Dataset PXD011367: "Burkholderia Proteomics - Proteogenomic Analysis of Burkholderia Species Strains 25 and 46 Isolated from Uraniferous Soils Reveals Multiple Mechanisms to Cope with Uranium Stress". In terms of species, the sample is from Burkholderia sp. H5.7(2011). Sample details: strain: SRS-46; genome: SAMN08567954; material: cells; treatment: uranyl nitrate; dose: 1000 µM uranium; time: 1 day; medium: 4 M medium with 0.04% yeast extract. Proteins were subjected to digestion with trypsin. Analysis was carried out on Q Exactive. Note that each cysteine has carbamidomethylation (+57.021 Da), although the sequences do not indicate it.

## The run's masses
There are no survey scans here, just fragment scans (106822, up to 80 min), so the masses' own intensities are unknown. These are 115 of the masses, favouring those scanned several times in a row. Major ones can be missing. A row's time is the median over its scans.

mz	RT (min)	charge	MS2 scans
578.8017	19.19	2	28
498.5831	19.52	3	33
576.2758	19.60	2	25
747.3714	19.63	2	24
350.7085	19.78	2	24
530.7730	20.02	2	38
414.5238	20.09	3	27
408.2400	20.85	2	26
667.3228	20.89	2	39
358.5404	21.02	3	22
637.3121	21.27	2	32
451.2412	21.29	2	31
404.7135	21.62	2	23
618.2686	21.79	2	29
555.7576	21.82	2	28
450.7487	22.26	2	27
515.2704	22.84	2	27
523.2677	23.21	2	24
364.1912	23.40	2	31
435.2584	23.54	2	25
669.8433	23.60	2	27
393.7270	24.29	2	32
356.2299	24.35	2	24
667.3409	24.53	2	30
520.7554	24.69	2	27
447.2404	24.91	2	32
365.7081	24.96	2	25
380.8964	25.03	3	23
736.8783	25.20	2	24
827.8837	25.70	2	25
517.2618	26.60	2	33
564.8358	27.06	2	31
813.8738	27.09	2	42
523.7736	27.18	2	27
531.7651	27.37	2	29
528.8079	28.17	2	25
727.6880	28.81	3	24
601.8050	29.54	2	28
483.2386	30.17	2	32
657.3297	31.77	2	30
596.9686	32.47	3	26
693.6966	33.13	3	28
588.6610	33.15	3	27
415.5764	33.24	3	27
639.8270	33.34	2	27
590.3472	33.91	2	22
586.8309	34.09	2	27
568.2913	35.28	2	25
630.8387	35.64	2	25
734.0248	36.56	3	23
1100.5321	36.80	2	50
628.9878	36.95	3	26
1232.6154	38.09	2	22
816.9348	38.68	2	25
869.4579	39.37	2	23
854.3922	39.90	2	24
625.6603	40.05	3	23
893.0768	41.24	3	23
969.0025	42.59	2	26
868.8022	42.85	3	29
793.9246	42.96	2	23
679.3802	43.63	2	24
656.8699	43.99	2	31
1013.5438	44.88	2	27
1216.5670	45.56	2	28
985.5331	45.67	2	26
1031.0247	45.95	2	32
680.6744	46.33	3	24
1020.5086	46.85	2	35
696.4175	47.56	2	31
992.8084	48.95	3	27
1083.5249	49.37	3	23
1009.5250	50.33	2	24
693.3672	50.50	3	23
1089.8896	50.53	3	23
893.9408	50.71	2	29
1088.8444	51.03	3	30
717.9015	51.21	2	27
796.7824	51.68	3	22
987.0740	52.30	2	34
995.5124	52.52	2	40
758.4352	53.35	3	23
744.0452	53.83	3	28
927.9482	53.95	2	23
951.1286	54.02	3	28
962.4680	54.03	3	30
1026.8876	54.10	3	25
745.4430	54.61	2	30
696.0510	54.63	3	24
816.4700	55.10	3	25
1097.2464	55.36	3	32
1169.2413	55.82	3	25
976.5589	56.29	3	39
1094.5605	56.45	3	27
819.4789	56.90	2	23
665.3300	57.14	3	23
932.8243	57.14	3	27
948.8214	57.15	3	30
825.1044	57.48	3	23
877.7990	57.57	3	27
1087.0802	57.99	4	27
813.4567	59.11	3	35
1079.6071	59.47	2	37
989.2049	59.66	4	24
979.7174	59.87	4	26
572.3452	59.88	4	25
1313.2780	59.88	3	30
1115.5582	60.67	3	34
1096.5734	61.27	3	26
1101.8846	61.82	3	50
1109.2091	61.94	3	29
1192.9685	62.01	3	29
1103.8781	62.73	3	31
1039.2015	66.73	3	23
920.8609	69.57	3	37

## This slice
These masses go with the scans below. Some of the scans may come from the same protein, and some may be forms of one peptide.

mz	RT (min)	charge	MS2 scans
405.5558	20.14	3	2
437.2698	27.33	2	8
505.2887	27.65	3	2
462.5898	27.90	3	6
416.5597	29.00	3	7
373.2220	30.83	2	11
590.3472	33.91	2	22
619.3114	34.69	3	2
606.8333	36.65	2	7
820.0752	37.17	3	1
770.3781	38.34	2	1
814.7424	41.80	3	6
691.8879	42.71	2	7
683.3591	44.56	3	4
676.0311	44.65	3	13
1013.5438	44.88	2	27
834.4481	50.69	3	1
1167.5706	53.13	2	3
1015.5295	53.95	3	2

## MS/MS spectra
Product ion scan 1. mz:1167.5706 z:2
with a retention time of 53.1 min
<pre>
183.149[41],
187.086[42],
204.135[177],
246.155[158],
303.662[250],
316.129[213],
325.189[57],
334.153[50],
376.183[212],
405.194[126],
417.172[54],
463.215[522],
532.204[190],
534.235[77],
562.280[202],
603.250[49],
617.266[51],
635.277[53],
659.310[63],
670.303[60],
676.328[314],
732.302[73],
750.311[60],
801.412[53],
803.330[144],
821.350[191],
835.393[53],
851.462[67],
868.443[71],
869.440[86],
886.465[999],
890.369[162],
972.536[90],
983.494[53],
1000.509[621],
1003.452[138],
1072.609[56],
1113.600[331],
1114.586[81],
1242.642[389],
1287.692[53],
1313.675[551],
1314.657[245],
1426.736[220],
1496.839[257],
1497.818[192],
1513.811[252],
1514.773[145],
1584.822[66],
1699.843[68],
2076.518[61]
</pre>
Annotation: y_2 +GK 204.135 | y_4 +GD 376.183 | y_5 +S 463.215 | y_6 +V 562.280 | y_7 +N 676.328 | y_9 +PL 886.465 | y_10 +N 1000.509 | y_11 +I 1113.600 | y_12 +E 1242.642 | y_13 +A 1313.675 | y_16 +ASL 1584.822 | y_17 +D 1699.843 | b_3 +AFW 405.194 | b_4 +E 534.235 | b_5 +T 635.277 | b_6 +D 750.311 | b_7 +A 821.350 | y_7-NH3 659.310 | y_9-H2O 868.443 | y_9-NH3 869.440 | b_5-H2O 617.266 | b_6-H2O 732.302 | b_7-H2O 803.330 | b_8-H2O 890.369 | b_9-H2O 1003.452 | internal WE 316.129 | internal INP 325.189 | internal FW 334.153 | internal WETD 532.204
Call: AFWETDASLAEINPLNVSGDGK, probability 0.99
From: Succinate--CoA ligase [ADP-forming] subunit beta (sucC, A0ABN5CS22, Burkholderia cepacia)

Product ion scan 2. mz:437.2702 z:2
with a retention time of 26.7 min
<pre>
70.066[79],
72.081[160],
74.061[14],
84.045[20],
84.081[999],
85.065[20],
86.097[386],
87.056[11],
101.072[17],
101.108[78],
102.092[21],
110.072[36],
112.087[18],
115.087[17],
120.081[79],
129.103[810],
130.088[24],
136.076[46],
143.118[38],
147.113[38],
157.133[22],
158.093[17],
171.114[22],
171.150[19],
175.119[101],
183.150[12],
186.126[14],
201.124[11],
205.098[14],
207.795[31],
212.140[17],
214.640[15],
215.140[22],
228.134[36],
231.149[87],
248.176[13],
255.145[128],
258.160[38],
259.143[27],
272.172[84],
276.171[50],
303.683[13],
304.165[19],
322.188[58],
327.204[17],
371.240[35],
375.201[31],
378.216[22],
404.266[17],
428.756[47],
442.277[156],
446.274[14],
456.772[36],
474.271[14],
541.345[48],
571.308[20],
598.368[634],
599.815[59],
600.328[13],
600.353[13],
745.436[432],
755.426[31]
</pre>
Annotation: y_1 +R 175.119 | y_2 +P 272.172 | y_3 +V 371.240 | y_4 +A 442.277 | y_5 +V 541.345 | y_6 +G 598.368 | y_7 +F 745.436 | b_2 +KF 276.171 | y_1-NH3 158.093 | y_2-NH3 255.145 | b_2-H2O 258.160 | b_2-NH3 259.143 | a_1 101.108 | a_2 248.176 | precursor-NH3^2 428.756 | internal VA-CO 143.118 | internal VA 171.114 | internal FG 205.098 | internal GVA 228.134 | internal FGV 304.165 | internal GVAV 327.204 | internal FGVA 375.201 | imm. P 70.066 | imm. V 72.081 | imm. K-NH3 84.081 | imm. R-NH3 112.087 | imm. F 120.081
Call: KFGVAVPR, probability 0.99
From: Succinate--CoA ligase [ADP-forming] subunit beta (sucC, A0ABN5CS22, Burkholderia cepacia)

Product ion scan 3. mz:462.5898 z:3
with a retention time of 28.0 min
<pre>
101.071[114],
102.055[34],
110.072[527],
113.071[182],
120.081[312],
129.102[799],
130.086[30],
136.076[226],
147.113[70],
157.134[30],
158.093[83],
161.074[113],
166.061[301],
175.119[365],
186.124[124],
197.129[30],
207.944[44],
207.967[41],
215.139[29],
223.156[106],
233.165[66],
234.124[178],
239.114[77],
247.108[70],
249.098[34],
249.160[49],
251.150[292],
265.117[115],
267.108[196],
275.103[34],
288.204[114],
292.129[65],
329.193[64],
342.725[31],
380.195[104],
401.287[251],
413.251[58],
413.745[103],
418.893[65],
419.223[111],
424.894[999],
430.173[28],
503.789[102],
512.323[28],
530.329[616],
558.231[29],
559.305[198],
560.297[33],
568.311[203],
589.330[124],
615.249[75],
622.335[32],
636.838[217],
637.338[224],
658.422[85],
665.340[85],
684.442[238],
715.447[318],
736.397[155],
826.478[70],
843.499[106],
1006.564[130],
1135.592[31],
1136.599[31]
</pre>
Annotation: y_1 +R 175.119 | y_2 +L 288.204 | y_3 +I 401.287 | y_4 +E 530.329 | y_5 +K 658.422 | y_6 +G 715.447 | y_7 +Q 843.499 | y_8 +Y 1006.564 | y_8^2 503.789 | y_9 +E 1135.592 | y_9^2 568.311 | y_10^2 +H 636.838 | y_10^3 424.894 | b_2 +IH 251.150 | b_3 +E 380.195 | y_1-NH3 158.093 | y_4-H2O 512.323 | y_7-NH3 826.478 | y_7-H2O^2 413.251 | y_7-NH3^2 413.745 | y_9-H2O^2 559.305 | a_2 223.156 | internal GK 186.124 | internal HE-CO 239.114 | internal HE-H2O 249.098 | internal HE 267.108 | internal YQ 292.129 | internal HEY 430.173 | internal HEYQ 558.231 | imm. Q 101.071 | imm. E 102.055 | imm. H 110.072 | imm. Y 136.076 | y_10^2 iso1 637.338 | y_9 iso1 1136.599
Call: IHEYQGKEILR, probability 0.99
From: Succinate--CoA ligase [ADP-forming] subunit beta (sucC, A0ABN5CS22, Burkholderia cepacia)

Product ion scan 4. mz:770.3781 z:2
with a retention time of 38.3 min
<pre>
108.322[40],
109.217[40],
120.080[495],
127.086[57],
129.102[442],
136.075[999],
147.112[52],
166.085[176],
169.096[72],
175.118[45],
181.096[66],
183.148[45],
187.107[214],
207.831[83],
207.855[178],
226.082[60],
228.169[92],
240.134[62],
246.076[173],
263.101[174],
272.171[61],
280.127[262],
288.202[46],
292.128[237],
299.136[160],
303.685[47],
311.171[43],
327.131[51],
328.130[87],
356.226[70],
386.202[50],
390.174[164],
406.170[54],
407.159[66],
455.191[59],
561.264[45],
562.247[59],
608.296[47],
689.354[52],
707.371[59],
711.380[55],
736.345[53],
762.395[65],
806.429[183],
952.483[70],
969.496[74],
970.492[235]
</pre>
Annotation: y_1 +F 166.085 | y_2 +N 280.127 | b_2 +VK 228.169 | b_3 +Q 356.226 | b_6 +TSY 707.371 | b_7 +V 806.429 | b_8 +Y 969.496 | y_2-NH3 263.101 | y_3-H2O 390.174 | b_6-H2O 689.354 | b_8-NH3 952.483 | internal YQ 292.128 | internal YY-CO 299.136 | internal YY 327.131 | internal YQN 406.170 | internal YYQ 455.191 | imm. F 120.080 | imm. Y 136.075
Call: VKQTSYVYYQNF, probability 0.99
From: DUF3460 domain-containing protein (C5615_31520, A0A2S8IAP6, Burkholderia cepacia)

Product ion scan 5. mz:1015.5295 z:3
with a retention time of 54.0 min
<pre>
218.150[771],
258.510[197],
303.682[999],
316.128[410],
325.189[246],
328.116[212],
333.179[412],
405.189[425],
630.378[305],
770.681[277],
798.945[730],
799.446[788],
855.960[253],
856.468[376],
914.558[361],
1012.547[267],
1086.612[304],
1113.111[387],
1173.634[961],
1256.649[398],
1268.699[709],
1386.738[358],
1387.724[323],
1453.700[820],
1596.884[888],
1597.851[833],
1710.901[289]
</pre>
Compared with scan 1, this peptide measures about 710.44 Da heavier. The peaks in common include scan 1's b_3. Moved by the same mass: scan 1's y_2 to 914.558 (y_9 here), y_4 to 1086.612 (y_11 here), y_5 to 1173.634 (y_12 here), y_7 to 1386.738 (y_14 here), y_9 to 1596.884 (y_16 here).
Annotation: y_2 +AK 218.150 | y_3 +D 333.179 | y_6 +IAL 630.378 | y_9 +GKV 914.558 | y_11 +GD 1086.612 | y_12 +S 1173.634 | y_14 +NV 1386.738 | y_16 +PL 1596.884 | y_16^2 798.945 | y_17 +N 1710.901 | y_17^2 855.960 | y_20^2 +AEI 1012.547 | b_3 +AFW 405.189 | internal WE 316.128 | y_16^2 iso1 799.446 | y_17^2 iso1 856.468
Call: AFWETDASLAEINPLNVSGDGKVIALDAK, probability 0.90
From: Succinate--CoA ligase [ADP-forming] subunit beta (sucC, A0ABN5CS22, Burkholderia cepacia)

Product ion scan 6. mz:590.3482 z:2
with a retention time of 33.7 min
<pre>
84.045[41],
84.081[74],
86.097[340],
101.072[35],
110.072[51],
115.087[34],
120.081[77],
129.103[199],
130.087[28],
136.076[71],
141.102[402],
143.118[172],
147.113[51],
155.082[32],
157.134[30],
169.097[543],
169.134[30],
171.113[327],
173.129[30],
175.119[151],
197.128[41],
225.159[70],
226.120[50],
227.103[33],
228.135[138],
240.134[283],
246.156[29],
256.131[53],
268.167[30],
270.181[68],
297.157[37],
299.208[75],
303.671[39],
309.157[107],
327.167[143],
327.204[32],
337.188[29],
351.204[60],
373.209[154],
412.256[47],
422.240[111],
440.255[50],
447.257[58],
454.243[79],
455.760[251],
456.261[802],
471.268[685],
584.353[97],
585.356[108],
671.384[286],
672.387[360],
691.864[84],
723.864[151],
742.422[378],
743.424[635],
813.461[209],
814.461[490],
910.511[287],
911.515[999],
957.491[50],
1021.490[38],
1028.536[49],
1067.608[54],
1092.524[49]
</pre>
Annotation: y_1 +R 175.119 | y_2 +A 246.156 | y_4 +PQ 471.268 | y_5 +I 584.353 | y_6 +S 671.384 | y_7 +A 742.422 | y_8 +A 813.461 | y_9 +P 910.511 | y_9^2 455.760 | b_2 +IG 171.113 | b_3 +V 270.181 | y_4-NH3 454.243 | a_2 143.118 | internal PAA 240.134 | internal VPA 268.167 | internal PQA 297.157 | internal PAAS 327.167 | imm. Q-NH3 84.045 | imm. L/I 86.097 | imm. Q 101.072
Call: IGVPAASIPQAR, probability 0.99
From: Succinate--CoA ligase [ADP-forming] subunit beta (sucC, A0ABN5CS22, Burkholderia cepacia)

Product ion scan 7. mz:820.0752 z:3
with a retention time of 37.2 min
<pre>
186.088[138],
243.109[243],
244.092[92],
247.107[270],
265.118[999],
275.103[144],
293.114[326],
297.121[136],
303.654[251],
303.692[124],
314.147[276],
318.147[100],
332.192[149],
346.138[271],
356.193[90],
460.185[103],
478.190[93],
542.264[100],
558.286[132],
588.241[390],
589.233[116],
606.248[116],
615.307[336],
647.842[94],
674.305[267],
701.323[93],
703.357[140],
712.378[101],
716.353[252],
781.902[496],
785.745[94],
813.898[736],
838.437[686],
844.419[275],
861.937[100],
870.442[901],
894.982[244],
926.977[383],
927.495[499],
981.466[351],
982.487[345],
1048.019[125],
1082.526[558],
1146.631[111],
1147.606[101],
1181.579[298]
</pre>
Annotation: y_3 +GQK 332.192 | y_5 +PE 558.286 | y_6 +G 615.307 | y_7 +T 716.353 | y_8 +Q 844.419 | y_9 +H 981.466 | y_10 +T 1082.526 | y_11 +V 1181.579 | y_12^2 +L 647.842 | y_15^2 +GM[+15.9949]Q 813.898 | y_16^2 +L 870.442 | y_17^2 +I 926.977 | y_19^2 +NQ 1048.019 | b_2 +EY 293.114 | b_4 +AN 478.190 | b_5 +Q 606.248 | y_13-NH3^2 703.357 | y_15-CH4SO^2 781.902 | y_16-CH4SO^2 838.437 | y_16-NH3^2 861.937 | y_17-CH4SO^2 894.982 | y_18-NH3^2 982.487 | b_2-H2O 275.103 | b_3-H2O 346.138 | b_4-H2O 460.185 | b_5-H2O 588.241 | b_5-NH3 589.233 | b_6-H2O 701.323 | a_2 265.118 | internal AN 186.088 | internal NQ 243.109 | internal ANQ 314.147 | internal LGM[+15.9949] 318.147 | internal NQI 356.193
Call: EYANQILGM[+15.9949]QLVTHQTGPEGQK, probability 0.99
From: Succinate--CoA ligase [ADP-forming] subunit beta (sucC, A0ABN5CS22, Burkholderia cepacia)

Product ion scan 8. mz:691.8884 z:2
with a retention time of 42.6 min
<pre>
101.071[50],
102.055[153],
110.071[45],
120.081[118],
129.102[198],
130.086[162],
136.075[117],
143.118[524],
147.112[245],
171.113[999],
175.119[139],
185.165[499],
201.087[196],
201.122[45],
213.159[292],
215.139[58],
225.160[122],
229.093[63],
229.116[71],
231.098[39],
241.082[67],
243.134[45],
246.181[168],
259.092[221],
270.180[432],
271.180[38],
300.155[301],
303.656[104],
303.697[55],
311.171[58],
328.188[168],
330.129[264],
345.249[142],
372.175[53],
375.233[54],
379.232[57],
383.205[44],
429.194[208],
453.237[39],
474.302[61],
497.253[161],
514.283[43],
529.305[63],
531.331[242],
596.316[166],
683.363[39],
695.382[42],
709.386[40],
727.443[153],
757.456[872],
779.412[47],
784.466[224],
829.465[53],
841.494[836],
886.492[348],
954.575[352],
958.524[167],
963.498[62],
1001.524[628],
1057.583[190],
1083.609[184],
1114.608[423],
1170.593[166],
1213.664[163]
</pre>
Annotation: y_1 +K 147.112 | y_2 +V 246.181 | y_3 +V 345.249 | y_4 +W 531.331 | y_6 +PV 727.443 | y_7 +G 784.466 | y_8 +G 841.494 | y_9 +L 954.575 | y_10 +E 1083.609 | b_2 +VA 171.113 | b_3 +E 300.155 | b_4 +E 429.194 | y_1-H2O 129.102 | y_1-NH3 130.086 | a_2 143.118 | precursor-NH3^2 683.363 | internal GGPV 311.171 | internal AEE 330.129 | internal EEL 372.175 | internal PVW 383.205 | imm. E 102.055
Call: VAEELGGPVWVVK, probability 0.99
From: Succinate--CoA ligase [ADP-forming] subunit beta (sucC, A0ABN5CS22, Burkholderia cepacia)

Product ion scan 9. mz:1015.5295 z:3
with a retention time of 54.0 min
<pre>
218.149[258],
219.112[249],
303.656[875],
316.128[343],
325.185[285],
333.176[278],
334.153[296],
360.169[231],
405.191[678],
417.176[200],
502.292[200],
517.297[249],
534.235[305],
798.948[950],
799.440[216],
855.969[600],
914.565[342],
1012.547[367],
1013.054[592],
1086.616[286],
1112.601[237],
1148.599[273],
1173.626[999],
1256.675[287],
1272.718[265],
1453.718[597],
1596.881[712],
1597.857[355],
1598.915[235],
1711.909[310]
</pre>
Same precursor as scan 5 and at about the same time. Recurring here: scan 5's y_2, y_3, y_9, y_11, y_16, y_16^2, y_17^2 and y_20^2.
Annotation: y_2 +AK 218.149 | y_3 +D 333.176 | y_5 +AL 517.297 | y_9 914.565 | y_11 +GD 1086.616 | y_13 +VS 1272.718 | y_16 +PLN 1596.881 | y_16^2 798.948 | y_17^2 +N 855.969 | y_20^2 +AEI 1012.547 | y_22^2 +SL 1112.601 | b_2 +AF 219.112 | b_3 +W 405.191 | b_4 +E 534.235 | internal WE 316.128 | internal INP 325.185 | internal FW 334.153 | internal WET 417.176 | y_20^2 iso1 1013.054
Call: AFWETDASLAEINPLNVSGDGKVIALDAK, probability 0.99
From: Succinate--CoA ligase [ADP-forming] subunit beta (sucC, A0ABN5CS22, Burkholderia cepacia)

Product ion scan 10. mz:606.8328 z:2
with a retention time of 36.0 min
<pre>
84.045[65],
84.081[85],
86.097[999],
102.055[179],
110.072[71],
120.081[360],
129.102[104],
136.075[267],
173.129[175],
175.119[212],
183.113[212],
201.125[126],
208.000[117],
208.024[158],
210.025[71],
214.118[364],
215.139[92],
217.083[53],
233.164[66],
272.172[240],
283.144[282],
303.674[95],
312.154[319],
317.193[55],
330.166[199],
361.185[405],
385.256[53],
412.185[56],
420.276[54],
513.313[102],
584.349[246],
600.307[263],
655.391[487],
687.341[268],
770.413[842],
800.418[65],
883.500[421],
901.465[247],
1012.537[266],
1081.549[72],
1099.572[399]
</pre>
Annotation: y_1 +R 175.119 | y_2 +P 272.172 | y_3 +L 385.256 | y_4 +Q 513.313 | y_5 +A 584.349 | y_6 +A 655.391 | y_7 +D 770.413 | y_8 +L 883.500 | y_9 +E 1012.537 | y_10 +S 1099.572 | b_2 +IS 201.125 | b_3 +E 330.166 | b_2-H2O 183.113 | b_3-H2O 312.154 | a_2 173.129 | internal SE 217.083 | imm. E-H2O 84.045 | imm. L/I 86.097 | imm. E 102.055
Call: ISELDAAQLPR, probability 0.50 or LSELDAAQLPR, probability 0.50
The I/L forms fit the peaks equally well.
From: Lipoprotein (DF015_02655, A0AB74DE92, Burkholderia ubonensis)

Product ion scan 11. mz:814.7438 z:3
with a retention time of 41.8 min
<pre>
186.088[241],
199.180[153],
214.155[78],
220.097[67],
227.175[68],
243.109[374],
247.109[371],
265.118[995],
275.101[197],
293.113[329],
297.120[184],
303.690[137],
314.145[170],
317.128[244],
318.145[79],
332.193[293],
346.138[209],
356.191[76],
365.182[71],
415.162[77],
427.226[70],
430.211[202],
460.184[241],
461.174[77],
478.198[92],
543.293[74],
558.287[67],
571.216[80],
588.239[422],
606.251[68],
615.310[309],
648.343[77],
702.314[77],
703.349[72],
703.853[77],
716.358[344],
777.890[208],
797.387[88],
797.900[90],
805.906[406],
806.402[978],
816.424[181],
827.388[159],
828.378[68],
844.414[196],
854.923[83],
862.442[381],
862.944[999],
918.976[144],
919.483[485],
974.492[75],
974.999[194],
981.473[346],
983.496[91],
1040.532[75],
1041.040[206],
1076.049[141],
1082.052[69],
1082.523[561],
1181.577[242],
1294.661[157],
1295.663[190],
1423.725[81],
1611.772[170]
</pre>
Relative to scan 7, this peptide measures about 15.99 Da lighter. Recurring here: that scan's y_3, y_5, y_6, y_7, y_8, y_9, y_10 and y_11. Shifted by that mass, divided by the ion's charge: that scan's y_15^2 to 805.906, y_16^2 to 862.442, y_17^2 to 918.976.
Annotation: y_3 +GQK 332.193 | y_5 +PE 558.287 | y_6 +G 615.310 | y_7 +T 716.358 | y_8 +Q 844.414 | y_9 +H 981.473 | y_10 +T 1082.523 | y_11 +V 1181.577 | y_12 +L 1294.661 | y_15^2 +GMQ 805.906 | y_16^2 +L 862.442 | y_17^2 +I 918.976 | b_2 +EY 293.113 | b_4 +AN 478.198 | b_5 +Q 606.251 | y_8-NH3 827.388 | y_13-NH3^2 703.349 | y_15-NH3^2 797.387 | y_18-NH3^2 974.492 | b_2-H2O 275.101 | b_3-H2O 346.138 | b_4-H2O 460.184 | b_5-H2O 588.239 | b_6-NH3 702.314 | b_15-H2O^2 854.923 | a_2 265.118 | internal AN 186.088 | internal IL-CO 199.180 | internal IL 227.175 | internal NQ 243.109 | internal ANQ 314.145 | internal GMQ 317.128 | internal NQI 356.191 | internal ANQI 427.226 | internal LGMQ 430.211 | y_13-NH3^2 iso1 703.853 | y_12 iso1 1295.663
Call: EYANQILGMQLVTHQTGPEGQK, probability 0.99
From: Succinate--CoA ligase [ADP-forming] subunit beta (sucC, A0ABN5CS22, Burkholderia cepacia)

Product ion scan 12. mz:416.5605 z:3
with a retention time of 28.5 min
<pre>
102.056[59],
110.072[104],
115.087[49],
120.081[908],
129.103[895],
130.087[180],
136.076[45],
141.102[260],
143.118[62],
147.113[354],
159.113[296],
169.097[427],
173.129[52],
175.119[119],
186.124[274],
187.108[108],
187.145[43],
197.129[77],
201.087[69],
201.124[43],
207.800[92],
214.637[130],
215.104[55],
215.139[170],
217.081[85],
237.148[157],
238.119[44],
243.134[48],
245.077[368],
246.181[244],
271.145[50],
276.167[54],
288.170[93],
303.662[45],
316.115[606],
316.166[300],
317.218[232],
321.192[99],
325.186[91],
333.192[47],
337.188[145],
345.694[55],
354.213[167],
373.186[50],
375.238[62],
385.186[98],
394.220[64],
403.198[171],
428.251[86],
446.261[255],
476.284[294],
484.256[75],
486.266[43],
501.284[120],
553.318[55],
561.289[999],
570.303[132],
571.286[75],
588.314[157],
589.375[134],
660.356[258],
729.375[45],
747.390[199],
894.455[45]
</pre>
Annotation: y_1 +K 147.113 | y_2 +V 246.181 | y_3 +A 317.218 | y_3^2 159.113 | y_4 +E 446.261 | y_5 +D 561.289 | y_6 +V 660.356 | y_7 +S 747.390 | y_8 +F 894.455 | b_2 +GK 186.124 | b_4 +PA 354.213 | b_5 +F 501.284 | b_6 +S 588.314 | y_1-H2O 129.103 | y_1-NH3 130.087 | y_4-H2O 428.251 | y_7-H2O 729.375 | b_2-NH3 169.097 | b_4-NH3 337.188 | b_5-NH3 484.256 | b_6-H2O 570.303 | b_6-NH3 571.286 | internal SV 187.108 | internal EA 201.087 | internal VD 215.104 | internal DE-CO 217.081 | internal DE 245.077 | internal DEA 316.115 | internal PAF 316.166 | internal PAFS 403.198 | imm. E 102.056 | imm. F 120.081
Call: GKPAFSVDEAVK, probability 0.99
From: Succinate--CoA ligase [ADP-forming] subunit beta (sucC, A0ABN5CS22, Burkholderia cepacia)

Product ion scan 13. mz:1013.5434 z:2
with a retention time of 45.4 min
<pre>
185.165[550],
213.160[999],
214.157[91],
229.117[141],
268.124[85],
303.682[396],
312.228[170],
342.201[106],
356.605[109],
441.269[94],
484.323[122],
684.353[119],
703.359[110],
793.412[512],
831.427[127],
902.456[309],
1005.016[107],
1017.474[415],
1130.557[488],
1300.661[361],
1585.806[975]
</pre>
Annotation: y_7 703.359 | y_8 +Q 831.427 | y_9 +A 902.456 | y_10 +D 1017.474 | y_11 +L 1130.557 | y_13 +GL 1300.661 | y_16 +PST 1585.806 | y_16^2 793.412 | b_2 +VI 213.160 | b_3 +V 312.228 | b_4 +E 441.269 | a_2 185.165 | precursor-NH3^2 1005.016 | internal VE 229.117 | internal IVE 342.201
Call: VIVEPSTGLLDAQADDLAAK, probability 0.90
From: Succinate--CoA ligase [ADP-forming] subunit beta (sucC, A0ABN5CS22, Burkholderia cepacia)

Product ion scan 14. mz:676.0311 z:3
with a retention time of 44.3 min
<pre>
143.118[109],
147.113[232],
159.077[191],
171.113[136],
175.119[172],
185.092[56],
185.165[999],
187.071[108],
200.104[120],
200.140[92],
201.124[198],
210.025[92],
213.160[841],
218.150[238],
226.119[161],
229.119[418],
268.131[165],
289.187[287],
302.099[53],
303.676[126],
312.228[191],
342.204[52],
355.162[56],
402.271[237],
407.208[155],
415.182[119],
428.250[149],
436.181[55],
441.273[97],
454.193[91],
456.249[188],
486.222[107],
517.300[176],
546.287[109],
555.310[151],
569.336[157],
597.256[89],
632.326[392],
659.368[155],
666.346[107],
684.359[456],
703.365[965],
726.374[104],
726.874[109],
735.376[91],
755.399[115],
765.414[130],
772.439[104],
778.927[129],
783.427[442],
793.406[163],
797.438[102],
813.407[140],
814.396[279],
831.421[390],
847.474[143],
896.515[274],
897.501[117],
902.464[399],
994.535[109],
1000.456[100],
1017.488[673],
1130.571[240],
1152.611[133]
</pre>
The same neutral mass as scan 13, at another charge. Recurring here: scan 13's b_3, b_4, y_7, y_8, y_9, y_10, y_11 and y_16^2.
Annotation: y_1 +K 147.113 | y_2 +A 218.150 | y_3 +A 289.187 | y_4 +L 402.271 | y_5 +D 517.300 | y_6 +D 632.326 | y_7 +A 703.365 | y_8 +Q 831.421 | y_9 +A 902.464 | y_10 +D 1017.488 | y_11 +L 1130.571 | y_16^2 793.406 | b_2 +VI 213.160 | b_3 +V 312.228 | b_4 +E 441.273 | b_8 783.427 | b_9 +L 896.515 | y_2-H2O 200.140 | y_2-NH3 201.124 | y_8-H2O 813.407 | y_8-NH3 814.396 | y_8-H2O^2 407.208 | y_10-NH3 1000.456 | b_8-H2O 765.414 | a_2 185.165 | internal GL-CO 143.118 | internal TG 159.077 | internal GL 171.113 | internal PS 185.092 | internal DA 187.071 | internal AQ 200.104 | internal VE 229.119 | internal ADD 302.099 | internal IVE 342.204 | internal EPST 415.182 | internal PSTGL 456.249
Call: VIVEPSTGLLDAQADDLAAK, probability 0.99
From: Succinate--CoA ligase [ADP-forming] subunit beta (sucC, A0ABN5CS22, Burkholderia cepacia)

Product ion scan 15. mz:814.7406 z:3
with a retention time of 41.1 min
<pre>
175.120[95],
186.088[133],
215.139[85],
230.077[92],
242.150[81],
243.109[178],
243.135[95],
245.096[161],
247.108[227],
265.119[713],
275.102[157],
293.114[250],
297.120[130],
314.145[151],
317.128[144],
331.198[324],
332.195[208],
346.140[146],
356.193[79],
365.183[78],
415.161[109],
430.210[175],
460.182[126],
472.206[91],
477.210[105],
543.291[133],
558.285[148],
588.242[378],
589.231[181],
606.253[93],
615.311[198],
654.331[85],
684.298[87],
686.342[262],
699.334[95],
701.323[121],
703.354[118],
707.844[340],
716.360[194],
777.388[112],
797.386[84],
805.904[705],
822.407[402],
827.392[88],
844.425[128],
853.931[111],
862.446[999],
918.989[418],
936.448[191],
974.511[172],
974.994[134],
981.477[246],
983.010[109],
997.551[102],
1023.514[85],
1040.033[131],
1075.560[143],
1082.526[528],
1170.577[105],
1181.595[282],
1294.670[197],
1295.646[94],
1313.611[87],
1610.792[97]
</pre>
The same precursor as scan 11. Shared peaks include scan 11's y_8, y_9, y_10, y_11, y_12, y_15^2, y_16^2 and y_17^2.
Annotation: y_3 +GQK 332.195 | y_5 +PE 558.285 | y_6 +G 615.311 | y_7 +T 716.360 | y_8 +Q 844.425 | y_9 +H 981.477 | y_10 +T 1082.526 | y_11 +V 1181.595 | y_12 +L 1294.670 | y_14^2 +MQ 777.388 | y_15 +G 1610.792 | y_15^2 805.904 | y_16^2 +L 862.446 | y_17^2 +I 918.989 | y_18^2 +Q 983.010 | y_19^2 +N 1040.033 | y_20^2 +A 1075.560 | b_2 +EY 293.114 | b_5 +ANQ 606.253 | y_7-NH3 699.334 | y_8-NH3 827.392 | y_13-NH3^2 703.354 | y_15-NH3^2 797.386 | y_16-NH3^2 853.931 | y_18-NH3^2 974.511 | b_2-H2O 275.102 | b_3-H2O 346.140 | b_4-H2O 460.182 | b_5-H2O 588.242 | b_5-NH3 589.231 | b_6-H2O 701.323 | a_2 265.119 | internal AN 186.088 | internal QI 242.150 | internal NQ 243.109 | internal ANQ 314.145 | internal GMQ 317.128 | internal NQI 356.193 | internal LGMQ 430.210 | internal YANQ 477.210
Call: EYANQILGMQLVTHQTGPEGQK, probability 0.99
From: Succinate--CoA ligase [ADP-forming] subunit beta (sucC, A0ABN5CS22, Burkholderia cepacia)

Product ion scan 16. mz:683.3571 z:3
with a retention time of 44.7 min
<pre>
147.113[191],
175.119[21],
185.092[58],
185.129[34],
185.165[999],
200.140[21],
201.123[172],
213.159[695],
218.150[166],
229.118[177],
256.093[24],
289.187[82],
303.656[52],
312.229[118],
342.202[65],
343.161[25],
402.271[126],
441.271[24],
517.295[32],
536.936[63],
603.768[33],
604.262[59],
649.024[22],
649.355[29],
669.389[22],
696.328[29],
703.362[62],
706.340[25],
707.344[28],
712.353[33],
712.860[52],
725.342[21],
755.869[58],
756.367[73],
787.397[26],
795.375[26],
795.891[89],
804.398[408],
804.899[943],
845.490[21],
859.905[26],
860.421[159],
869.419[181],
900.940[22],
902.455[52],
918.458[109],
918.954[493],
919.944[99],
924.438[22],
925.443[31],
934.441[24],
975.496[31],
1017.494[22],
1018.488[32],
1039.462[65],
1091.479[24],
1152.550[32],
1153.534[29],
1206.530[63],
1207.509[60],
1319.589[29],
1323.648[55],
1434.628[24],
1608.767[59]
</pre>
Compared with scan 13, the neutral mass is about 21.98 Da heavier. Recurring here: that scan's b_2, b_3, b_4, y_7 and y_9. Shifted by that mass, divided by the ion's charge: that scan's y_10 to 1039.462, y_11 to 1152.550, y_16^2 to 804.398.
Annotation: y_1 +K 147.113 | y_2 +A 218.150 | y_3 +A 289.187 | y_4 +L 402.271 | y_5 +D 517.295 | y_7 +AD 703.362 | y_9 +AQ 902.455 | y_10 +D[+21.9819] 1039.462 | y_11 +L 1152.550 | y_14^2 +TGL 712.353 | y_15^2 +S 755.869 | y_16^2 +P 804.398 | y_18^2 +VE 918.458 | b_2 +VI 213.159 | b_3 +V 312.229 | b_4 +E 441.271 | y_2-H2O 200.140 | y_2-NH3 201.123 | y_16-NH3^2 795.891 | y_17-H2O^2 859.905 | a_2 185.165 | internal PS 185.092 | internal LA 185.129 | internal VE 229.118 | internal IVE 342.202 | internal PSTG 343.161 | y_14^2 iso1 712.860 | y_15^2 iso1 756.367
Call: VIVEPSTGLLDAQADDLAAK and a sodium ion in place of a proton (+21.982 Da), position not fixed by the fragments, probability 0.90
From: Succinate--CoA ligase [ADP-forming] subunit beta (sucC, A0ABN5CS22, Burkholderia cepacia)

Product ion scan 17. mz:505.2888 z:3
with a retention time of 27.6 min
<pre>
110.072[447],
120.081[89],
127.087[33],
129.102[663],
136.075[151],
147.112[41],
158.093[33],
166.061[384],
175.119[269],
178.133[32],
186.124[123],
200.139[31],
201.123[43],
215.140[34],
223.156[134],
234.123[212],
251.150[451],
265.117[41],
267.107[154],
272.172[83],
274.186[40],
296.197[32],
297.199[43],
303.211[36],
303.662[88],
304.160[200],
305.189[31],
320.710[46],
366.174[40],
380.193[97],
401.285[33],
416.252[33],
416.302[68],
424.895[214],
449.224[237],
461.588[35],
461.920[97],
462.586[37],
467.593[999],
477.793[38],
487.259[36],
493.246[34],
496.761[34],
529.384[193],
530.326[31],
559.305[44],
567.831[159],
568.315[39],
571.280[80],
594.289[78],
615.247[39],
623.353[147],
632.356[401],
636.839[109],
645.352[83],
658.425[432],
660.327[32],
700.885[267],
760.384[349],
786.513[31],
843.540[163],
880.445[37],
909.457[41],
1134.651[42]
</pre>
Relative to scan 3, the neutral mass is about 128.10 Da heavier. Shared peaks include scan 3's b_2 and b_3. Moved by the same mass: scan 3's y_1 to 303.211 (y_2 here), y_2 to 416.302 (y_3 here), y_3 to 529.384 (y_4 here), y_4 to 658.425 (y_5 here), y_5 to 786.513 (y_6 here).
Annotation: y_1 +K 147.112 | y_2 +R 303.211 | y_3 +L 416.302 | y_4 +I 529.384 | y_5 +E 658.425 | y_6 +K 786.513 | y_7 +G 843.540 | y_9 +YQ 1134.651 | y_9^2 567.831 | y_10^2 +E 632.356 | y_11^2 +H 700.885 | y_11^3 467.593 | b_2 +IH 251.150 | b_3 +E 380.193 | b_8^2 493.246 | y_1-H2O 129.102 | y_3-NH3^2 200.139 | y_5-H2O^2 320.710 | y_8-NH3^2 477.793 | y_10-H2O^2 623.353 | a_2 223.156 | imm. H 110.072 | imm. Y 136.075
Call: IHEYQGKEILRK, probability 0.99
From: Succinate--CoA ligase [ADP-forming] subunit beta (sucC, A0ABN5CS22, Burkholderia cepacia)

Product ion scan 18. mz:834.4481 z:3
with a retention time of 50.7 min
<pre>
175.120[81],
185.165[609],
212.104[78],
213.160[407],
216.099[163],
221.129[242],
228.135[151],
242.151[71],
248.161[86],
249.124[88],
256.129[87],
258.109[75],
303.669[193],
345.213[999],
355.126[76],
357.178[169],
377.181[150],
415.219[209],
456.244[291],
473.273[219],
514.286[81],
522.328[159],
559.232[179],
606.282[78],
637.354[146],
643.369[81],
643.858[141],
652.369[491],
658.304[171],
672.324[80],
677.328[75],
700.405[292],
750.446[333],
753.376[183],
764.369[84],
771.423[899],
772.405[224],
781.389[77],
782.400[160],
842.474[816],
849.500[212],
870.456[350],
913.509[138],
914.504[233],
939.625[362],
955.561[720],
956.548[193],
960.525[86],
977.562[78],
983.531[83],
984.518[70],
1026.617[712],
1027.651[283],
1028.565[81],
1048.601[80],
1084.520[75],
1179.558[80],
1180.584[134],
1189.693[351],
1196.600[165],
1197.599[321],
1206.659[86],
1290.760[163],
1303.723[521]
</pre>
Annotation: y_2 +TK 248.161 | y_3 +P 345.213 | y_4 +Q 473.273 | y_6 +NL 700.405 | y_8 +AA 842.474 | y_9 +I 955.561 | b_2 +VL 213.160 | b_4 +SD 415.219 | b_5 +V 514.286 | b_9 870.456 | b_10 +I 983.531 | y_4-NH3 456.244 | y_4-H2O^2 228.135 | b_8-H2O 753.376 | a_2 185.165 | internal NT 216.099 | internal LQ 242.151 | internal DAA 258.109 | internal VDAA 357.178
Call: VLSDVDAAVINTNYAIAANLQPTK, probability 0.70 or VLSDVDAAVINTNYALAANLQPTK, probability 0.30
The I/L forms fit the peaks equally well.
From: Lipoprotein (DF015_02655, A0AB74DE92, Burkholderia ubonensis)

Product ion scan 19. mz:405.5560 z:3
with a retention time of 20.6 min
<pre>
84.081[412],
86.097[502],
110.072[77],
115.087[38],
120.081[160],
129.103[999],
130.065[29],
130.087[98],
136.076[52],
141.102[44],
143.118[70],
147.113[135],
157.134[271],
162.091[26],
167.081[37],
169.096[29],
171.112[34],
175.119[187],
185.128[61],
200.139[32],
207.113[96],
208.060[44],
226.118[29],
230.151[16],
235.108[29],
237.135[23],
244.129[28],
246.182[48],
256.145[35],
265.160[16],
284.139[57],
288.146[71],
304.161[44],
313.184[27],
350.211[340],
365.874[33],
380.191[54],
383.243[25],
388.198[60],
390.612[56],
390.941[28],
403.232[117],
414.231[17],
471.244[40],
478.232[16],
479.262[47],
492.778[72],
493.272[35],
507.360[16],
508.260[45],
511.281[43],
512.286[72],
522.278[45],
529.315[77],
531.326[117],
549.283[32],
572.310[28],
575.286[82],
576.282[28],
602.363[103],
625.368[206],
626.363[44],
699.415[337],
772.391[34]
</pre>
Annotation: y_1 +K 147.113 | y_2 +V 246.182 | y_4 +PW 529.315 | y_4^2 265.160 | y_6 +DQ 772.391 | y_8^2 +DK 508.260 | y_9^2 +K 572.310 | b_2 +AK 200.139 | y_1-H2O 129.103 | y_1-NH3 130.087 | y_4-NH3 512.286 | imm. K-NH3 84.081
Call: AKDKDQPWVK, probability 0.90
From: Lipoprotein (DF015_02655, A0AB74DE92, Burkholderia ubonensis)
Probable second peptide in the scan: TKDGIPAKVER/3 at m/z 405.24, with y_1 175.119 | b_2 230.151 | y_2 304.161 | y_3 403.232 | y_4 531.326 | y_5 602.363 | y_6 699.415

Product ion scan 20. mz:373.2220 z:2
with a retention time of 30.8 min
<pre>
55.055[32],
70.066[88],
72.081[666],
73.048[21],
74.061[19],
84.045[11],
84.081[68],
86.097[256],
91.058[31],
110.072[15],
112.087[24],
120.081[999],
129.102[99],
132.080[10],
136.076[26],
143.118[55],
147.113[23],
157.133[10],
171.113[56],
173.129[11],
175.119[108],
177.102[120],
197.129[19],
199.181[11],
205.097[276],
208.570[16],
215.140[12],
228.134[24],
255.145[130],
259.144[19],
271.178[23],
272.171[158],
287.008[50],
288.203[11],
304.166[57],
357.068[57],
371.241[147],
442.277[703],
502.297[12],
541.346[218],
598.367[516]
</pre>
Against scan 2, the neutral mass is about 128.10 Da lighter. Shared peaks include scan 2's y_1, y_2, y_3, y_4, y_5 and y_6.
Annotation: y_1 +R 175.119 | y_2 +P 272.171 | y_3 +V 371.241 | y_4 +A 442.277 | y_5 +V 541.346 | y_5^2 271.178 | y_6 +G 598.367 | b_2 +FG 205.097 | b_3 +V 304.166 | y_2-NH3 255.145 | a_2 177.102 | internal VA-CO 143.118 | internal VA 171.113 | internal VP 197.129 | internal GVA 228.134 | imm. P 70.066 | imm. V 72.081 | imm. R-NH3 112.087 | imm. F 120.081
Call: FGVAVPR, probability 0.99
From: Succinate--CoA ligase [ADP-forming] subunit beta (sucC, A0ABN5CS22, Burkholderia cepacia)

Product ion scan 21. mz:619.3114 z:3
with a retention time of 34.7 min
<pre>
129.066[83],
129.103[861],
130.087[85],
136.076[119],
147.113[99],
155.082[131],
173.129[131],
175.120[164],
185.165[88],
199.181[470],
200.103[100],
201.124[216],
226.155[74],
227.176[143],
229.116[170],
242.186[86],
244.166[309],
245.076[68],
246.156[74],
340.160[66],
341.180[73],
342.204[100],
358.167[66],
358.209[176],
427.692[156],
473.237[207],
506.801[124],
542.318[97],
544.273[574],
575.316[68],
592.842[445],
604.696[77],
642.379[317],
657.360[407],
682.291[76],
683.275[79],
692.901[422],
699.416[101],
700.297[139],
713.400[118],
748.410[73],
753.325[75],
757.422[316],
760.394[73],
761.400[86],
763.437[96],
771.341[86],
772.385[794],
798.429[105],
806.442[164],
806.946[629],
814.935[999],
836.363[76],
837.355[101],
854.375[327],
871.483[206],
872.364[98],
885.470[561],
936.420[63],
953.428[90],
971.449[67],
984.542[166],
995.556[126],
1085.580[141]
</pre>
Annotation: y_1 +K 147.113 | y_2 +P 244.166 | y_3 +N 358.209 | y_4 +D 473.237 | y_5 +A 544.273 | y_6 +I 657.360 | y_7 +D 772.385 | y_8 +L 885.470 | y_9 +V 984.542 | y_10 +T 1085.580 | b_2 +AG 129.066 | b_3 +A 200.103 | b_9 700.297 | b_10 +A 771.341 | b_12 +TV 971.449 | y_1-H2O 129.103 | y_1-NH3 130.087 | y_2-H2O 226.155 | y_3-NH3 341.180 | b_5-H2O 340.160 | b_9-H2O 682.291 | b_9-NH3 683.275 | b_10-H2O 753.325 | b_11-H2O 854.375 | internal LDI 342.204
Call: AGAGTGGNNATVLDIADNPK, probability 0.99
From: Lipoprotein (DF015_02655, A0AB74DE92, Burkholderia ubonensis)

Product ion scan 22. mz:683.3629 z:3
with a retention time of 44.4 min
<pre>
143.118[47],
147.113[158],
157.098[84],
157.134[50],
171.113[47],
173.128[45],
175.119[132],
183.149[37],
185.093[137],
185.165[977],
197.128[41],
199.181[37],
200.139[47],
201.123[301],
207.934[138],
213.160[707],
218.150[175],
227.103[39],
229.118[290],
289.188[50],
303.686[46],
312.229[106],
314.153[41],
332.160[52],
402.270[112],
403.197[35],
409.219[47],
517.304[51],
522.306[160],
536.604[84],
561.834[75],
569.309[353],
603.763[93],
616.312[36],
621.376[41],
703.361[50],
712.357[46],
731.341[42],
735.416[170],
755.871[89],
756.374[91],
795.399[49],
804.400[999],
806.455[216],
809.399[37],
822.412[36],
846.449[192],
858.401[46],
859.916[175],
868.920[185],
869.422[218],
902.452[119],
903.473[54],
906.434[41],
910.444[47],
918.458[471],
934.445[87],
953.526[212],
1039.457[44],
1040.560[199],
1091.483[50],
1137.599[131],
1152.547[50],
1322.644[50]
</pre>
Same precursor as scan 16 and at about the same time. The peaks in common include scan 16's y_7, y_9, y_10, y_11, y_14^2, y_15^2, y_16^2 and y_18^2.
Annotation: y_1 +K 147.113 | y_2 +A 218.150 | y_3 +A 289.188 | y_4 +L 402.270 | y_5 +D 517.304 | y_7 +AD 703.361 | y_9 +AQ 902.452 | y_10 +D[+21.9819] 1039.457 | y_11 +L 1152.547 | y_13 +GL 1322.644 | y_14^2 +T 712.357 | y_15^2 +S 755.871 | y_16^2 +P 804.400 | y_17^2 +E 868.920 | y_18^2 +V 918.458 | b_2 +VI 213.160 | b_3 +V 312.229 | y_2-H2O 200.139 | y_2-NH3 201.123 | y_16-H2O^2 795.399 | y_17-H2O^2 859.916 | a_2 185.165 | internal GL-CO 143.118 | internal PS-CO 157.098 | internal GL 171.113 | internal PS 185.093 | internal EP 227.103 | internal VE 229.118 | y_15^2 iso1 756.374 | y_17^2 iso1 869.422
Call: VIVEPSTGLLDAQADDLAAK with a sodium ion in place of a proton (+21.982 Da) (unlocalised), probability 0.90
From: Succinate--CoA ligase [ADP-forming] subunit beta (sucC, A0ABN5CS22, Burkholderia cepacia)

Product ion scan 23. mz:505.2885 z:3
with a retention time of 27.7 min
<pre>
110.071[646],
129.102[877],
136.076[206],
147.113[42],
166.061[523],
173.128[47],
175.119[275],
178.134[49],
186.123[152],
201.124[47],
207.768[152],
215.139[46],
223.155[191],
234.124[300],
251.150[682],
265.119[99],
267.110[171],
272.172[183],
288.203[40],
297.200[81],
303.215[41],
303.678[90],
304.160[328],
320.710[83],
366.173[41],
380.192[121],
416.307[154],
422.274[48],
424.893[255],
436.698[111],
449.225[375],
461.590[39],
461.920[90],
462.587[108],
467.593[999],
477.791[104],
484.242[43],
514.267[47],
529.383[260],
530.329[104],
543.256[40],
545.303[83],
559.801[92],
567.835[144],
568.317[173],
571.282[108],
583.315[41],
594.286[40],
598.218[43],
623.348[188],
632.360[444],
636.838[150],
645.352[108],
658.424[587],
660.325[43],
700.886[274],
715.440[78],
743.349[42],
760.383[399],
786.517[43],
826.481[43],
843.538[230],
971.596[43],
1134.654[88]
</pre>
Same precursor as scan 17 and at about the same time. Shared peaks include that scan's y_5, y_6, y_7, y_9, y_9^2, y_10^2, y_11^2 and y_11^3.
Annotation: y_1 +K 147.113 | y_2 +R 303.215 | y_4 +IL 529.383 | y_5 +E 658.424 | y_6 +K 786.517 | y_7 +G 843.538 | y_7^2 422.274 | y_8 +Q 971.596 | y_9 +Y 1134.654 | y_9^2 567.835 | y_10^2 +E 632.360 | y_11^2 +H 700.886 | y_11^3 467.593 | b_2 +IH 251.150 | b_3 +E 380.192 | b_4 +Y 543.256 | y_1-H2O 129.102 | y_5-H2O^2 320.710 | y_8-NH3^2 477.791 | y_10-H2O^2 623.348 | a_2 223.155 | imm. H 110.071 | imm. Y 136.076
Call: IHEYQGKEILRK, probability 0.99
From: Succinate--CoA ligase [ADP-forming] subunit beta (sucC, A0ABN5CS22, Burkholderia cepacia)

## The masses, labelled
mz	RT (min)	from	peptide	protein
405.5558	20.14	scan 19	AKDKDQPWVK	Lipoprotein (A0AB74DE92)
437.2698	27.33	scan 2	KFGVAVPR	sucC
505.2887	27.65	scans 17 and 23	IHEYQGKEILRK	sucC
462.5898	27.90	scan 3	IHEYQGKEILR	sucC
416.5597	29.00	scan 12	GKPAFSVDEAVK	sucC
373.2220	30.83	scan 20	FGVAVPR	sucC
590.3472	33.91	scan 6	IGVPAASIPQAR	sucC
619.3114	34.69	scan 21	AGAGTGGNNATVLDIADNPK	Lipoprotein (A0AB74DE92)
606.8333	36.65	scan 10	ISELDAAQLPR (I or L uncertain)	Lipoprotein (A0AB74DE92)
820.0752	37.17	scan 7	EYANQILGM[+15.9949]QLVTHQTGPEGQK	sucC
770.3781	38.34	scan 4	VKQTSYVYYQNF	DUF3460 domain-containing protein (A0A2S8IAP6)
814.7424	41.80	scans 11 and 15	EYANQILGMQLVTHQTGPEGQK	sucC
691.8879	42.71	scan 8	VAEELGGPVWVVK	sucC
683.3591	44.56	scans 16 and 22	VIVEPSTGLLDAQADDLAAK plus a sodium ion in place of a proton (+21.982 Da), site not determined	sucC
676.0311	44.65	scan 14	VIVEPSTGLLDAQADDLAAK	sucC
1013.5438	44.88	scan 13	VIVEPSTGLLDAQADDLAAK	sucC
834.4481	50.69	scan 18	VLSDVDAAVINTNYAIAANLQPTK (I or L uncertain)	Lipoprotein (A0AB74DE92)
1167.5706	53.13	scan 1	AFWETDASLAEINPLNVSGDGK	sucC
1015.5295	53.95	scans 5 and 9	AFWETDASLAEINPLNVSGDGKVIALDAK	sucC

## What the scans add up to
- Scans 1, 2, 3, 5, 6, 7, 8, 9, 11, 12, 13, 14, 15, 16, 17, 20, 22 and 23: 11 peptides of Succinate--CoA ligase [ADP-forming] subunit beta (sucC, A0ABN5CS22, Burkholderia cepacia). These scans cover residues 3-46, 71-92, 147-178 and 187-215 of its 388 residues.
- Scans 10, 18, 19 and 21: 4 peptides of Lipoprotein (DF015_02655, A0AB74DE92, Burkholderia ubonensis). These scans cover residues 158-177, 181-215 and 235-244 of its 271 residues.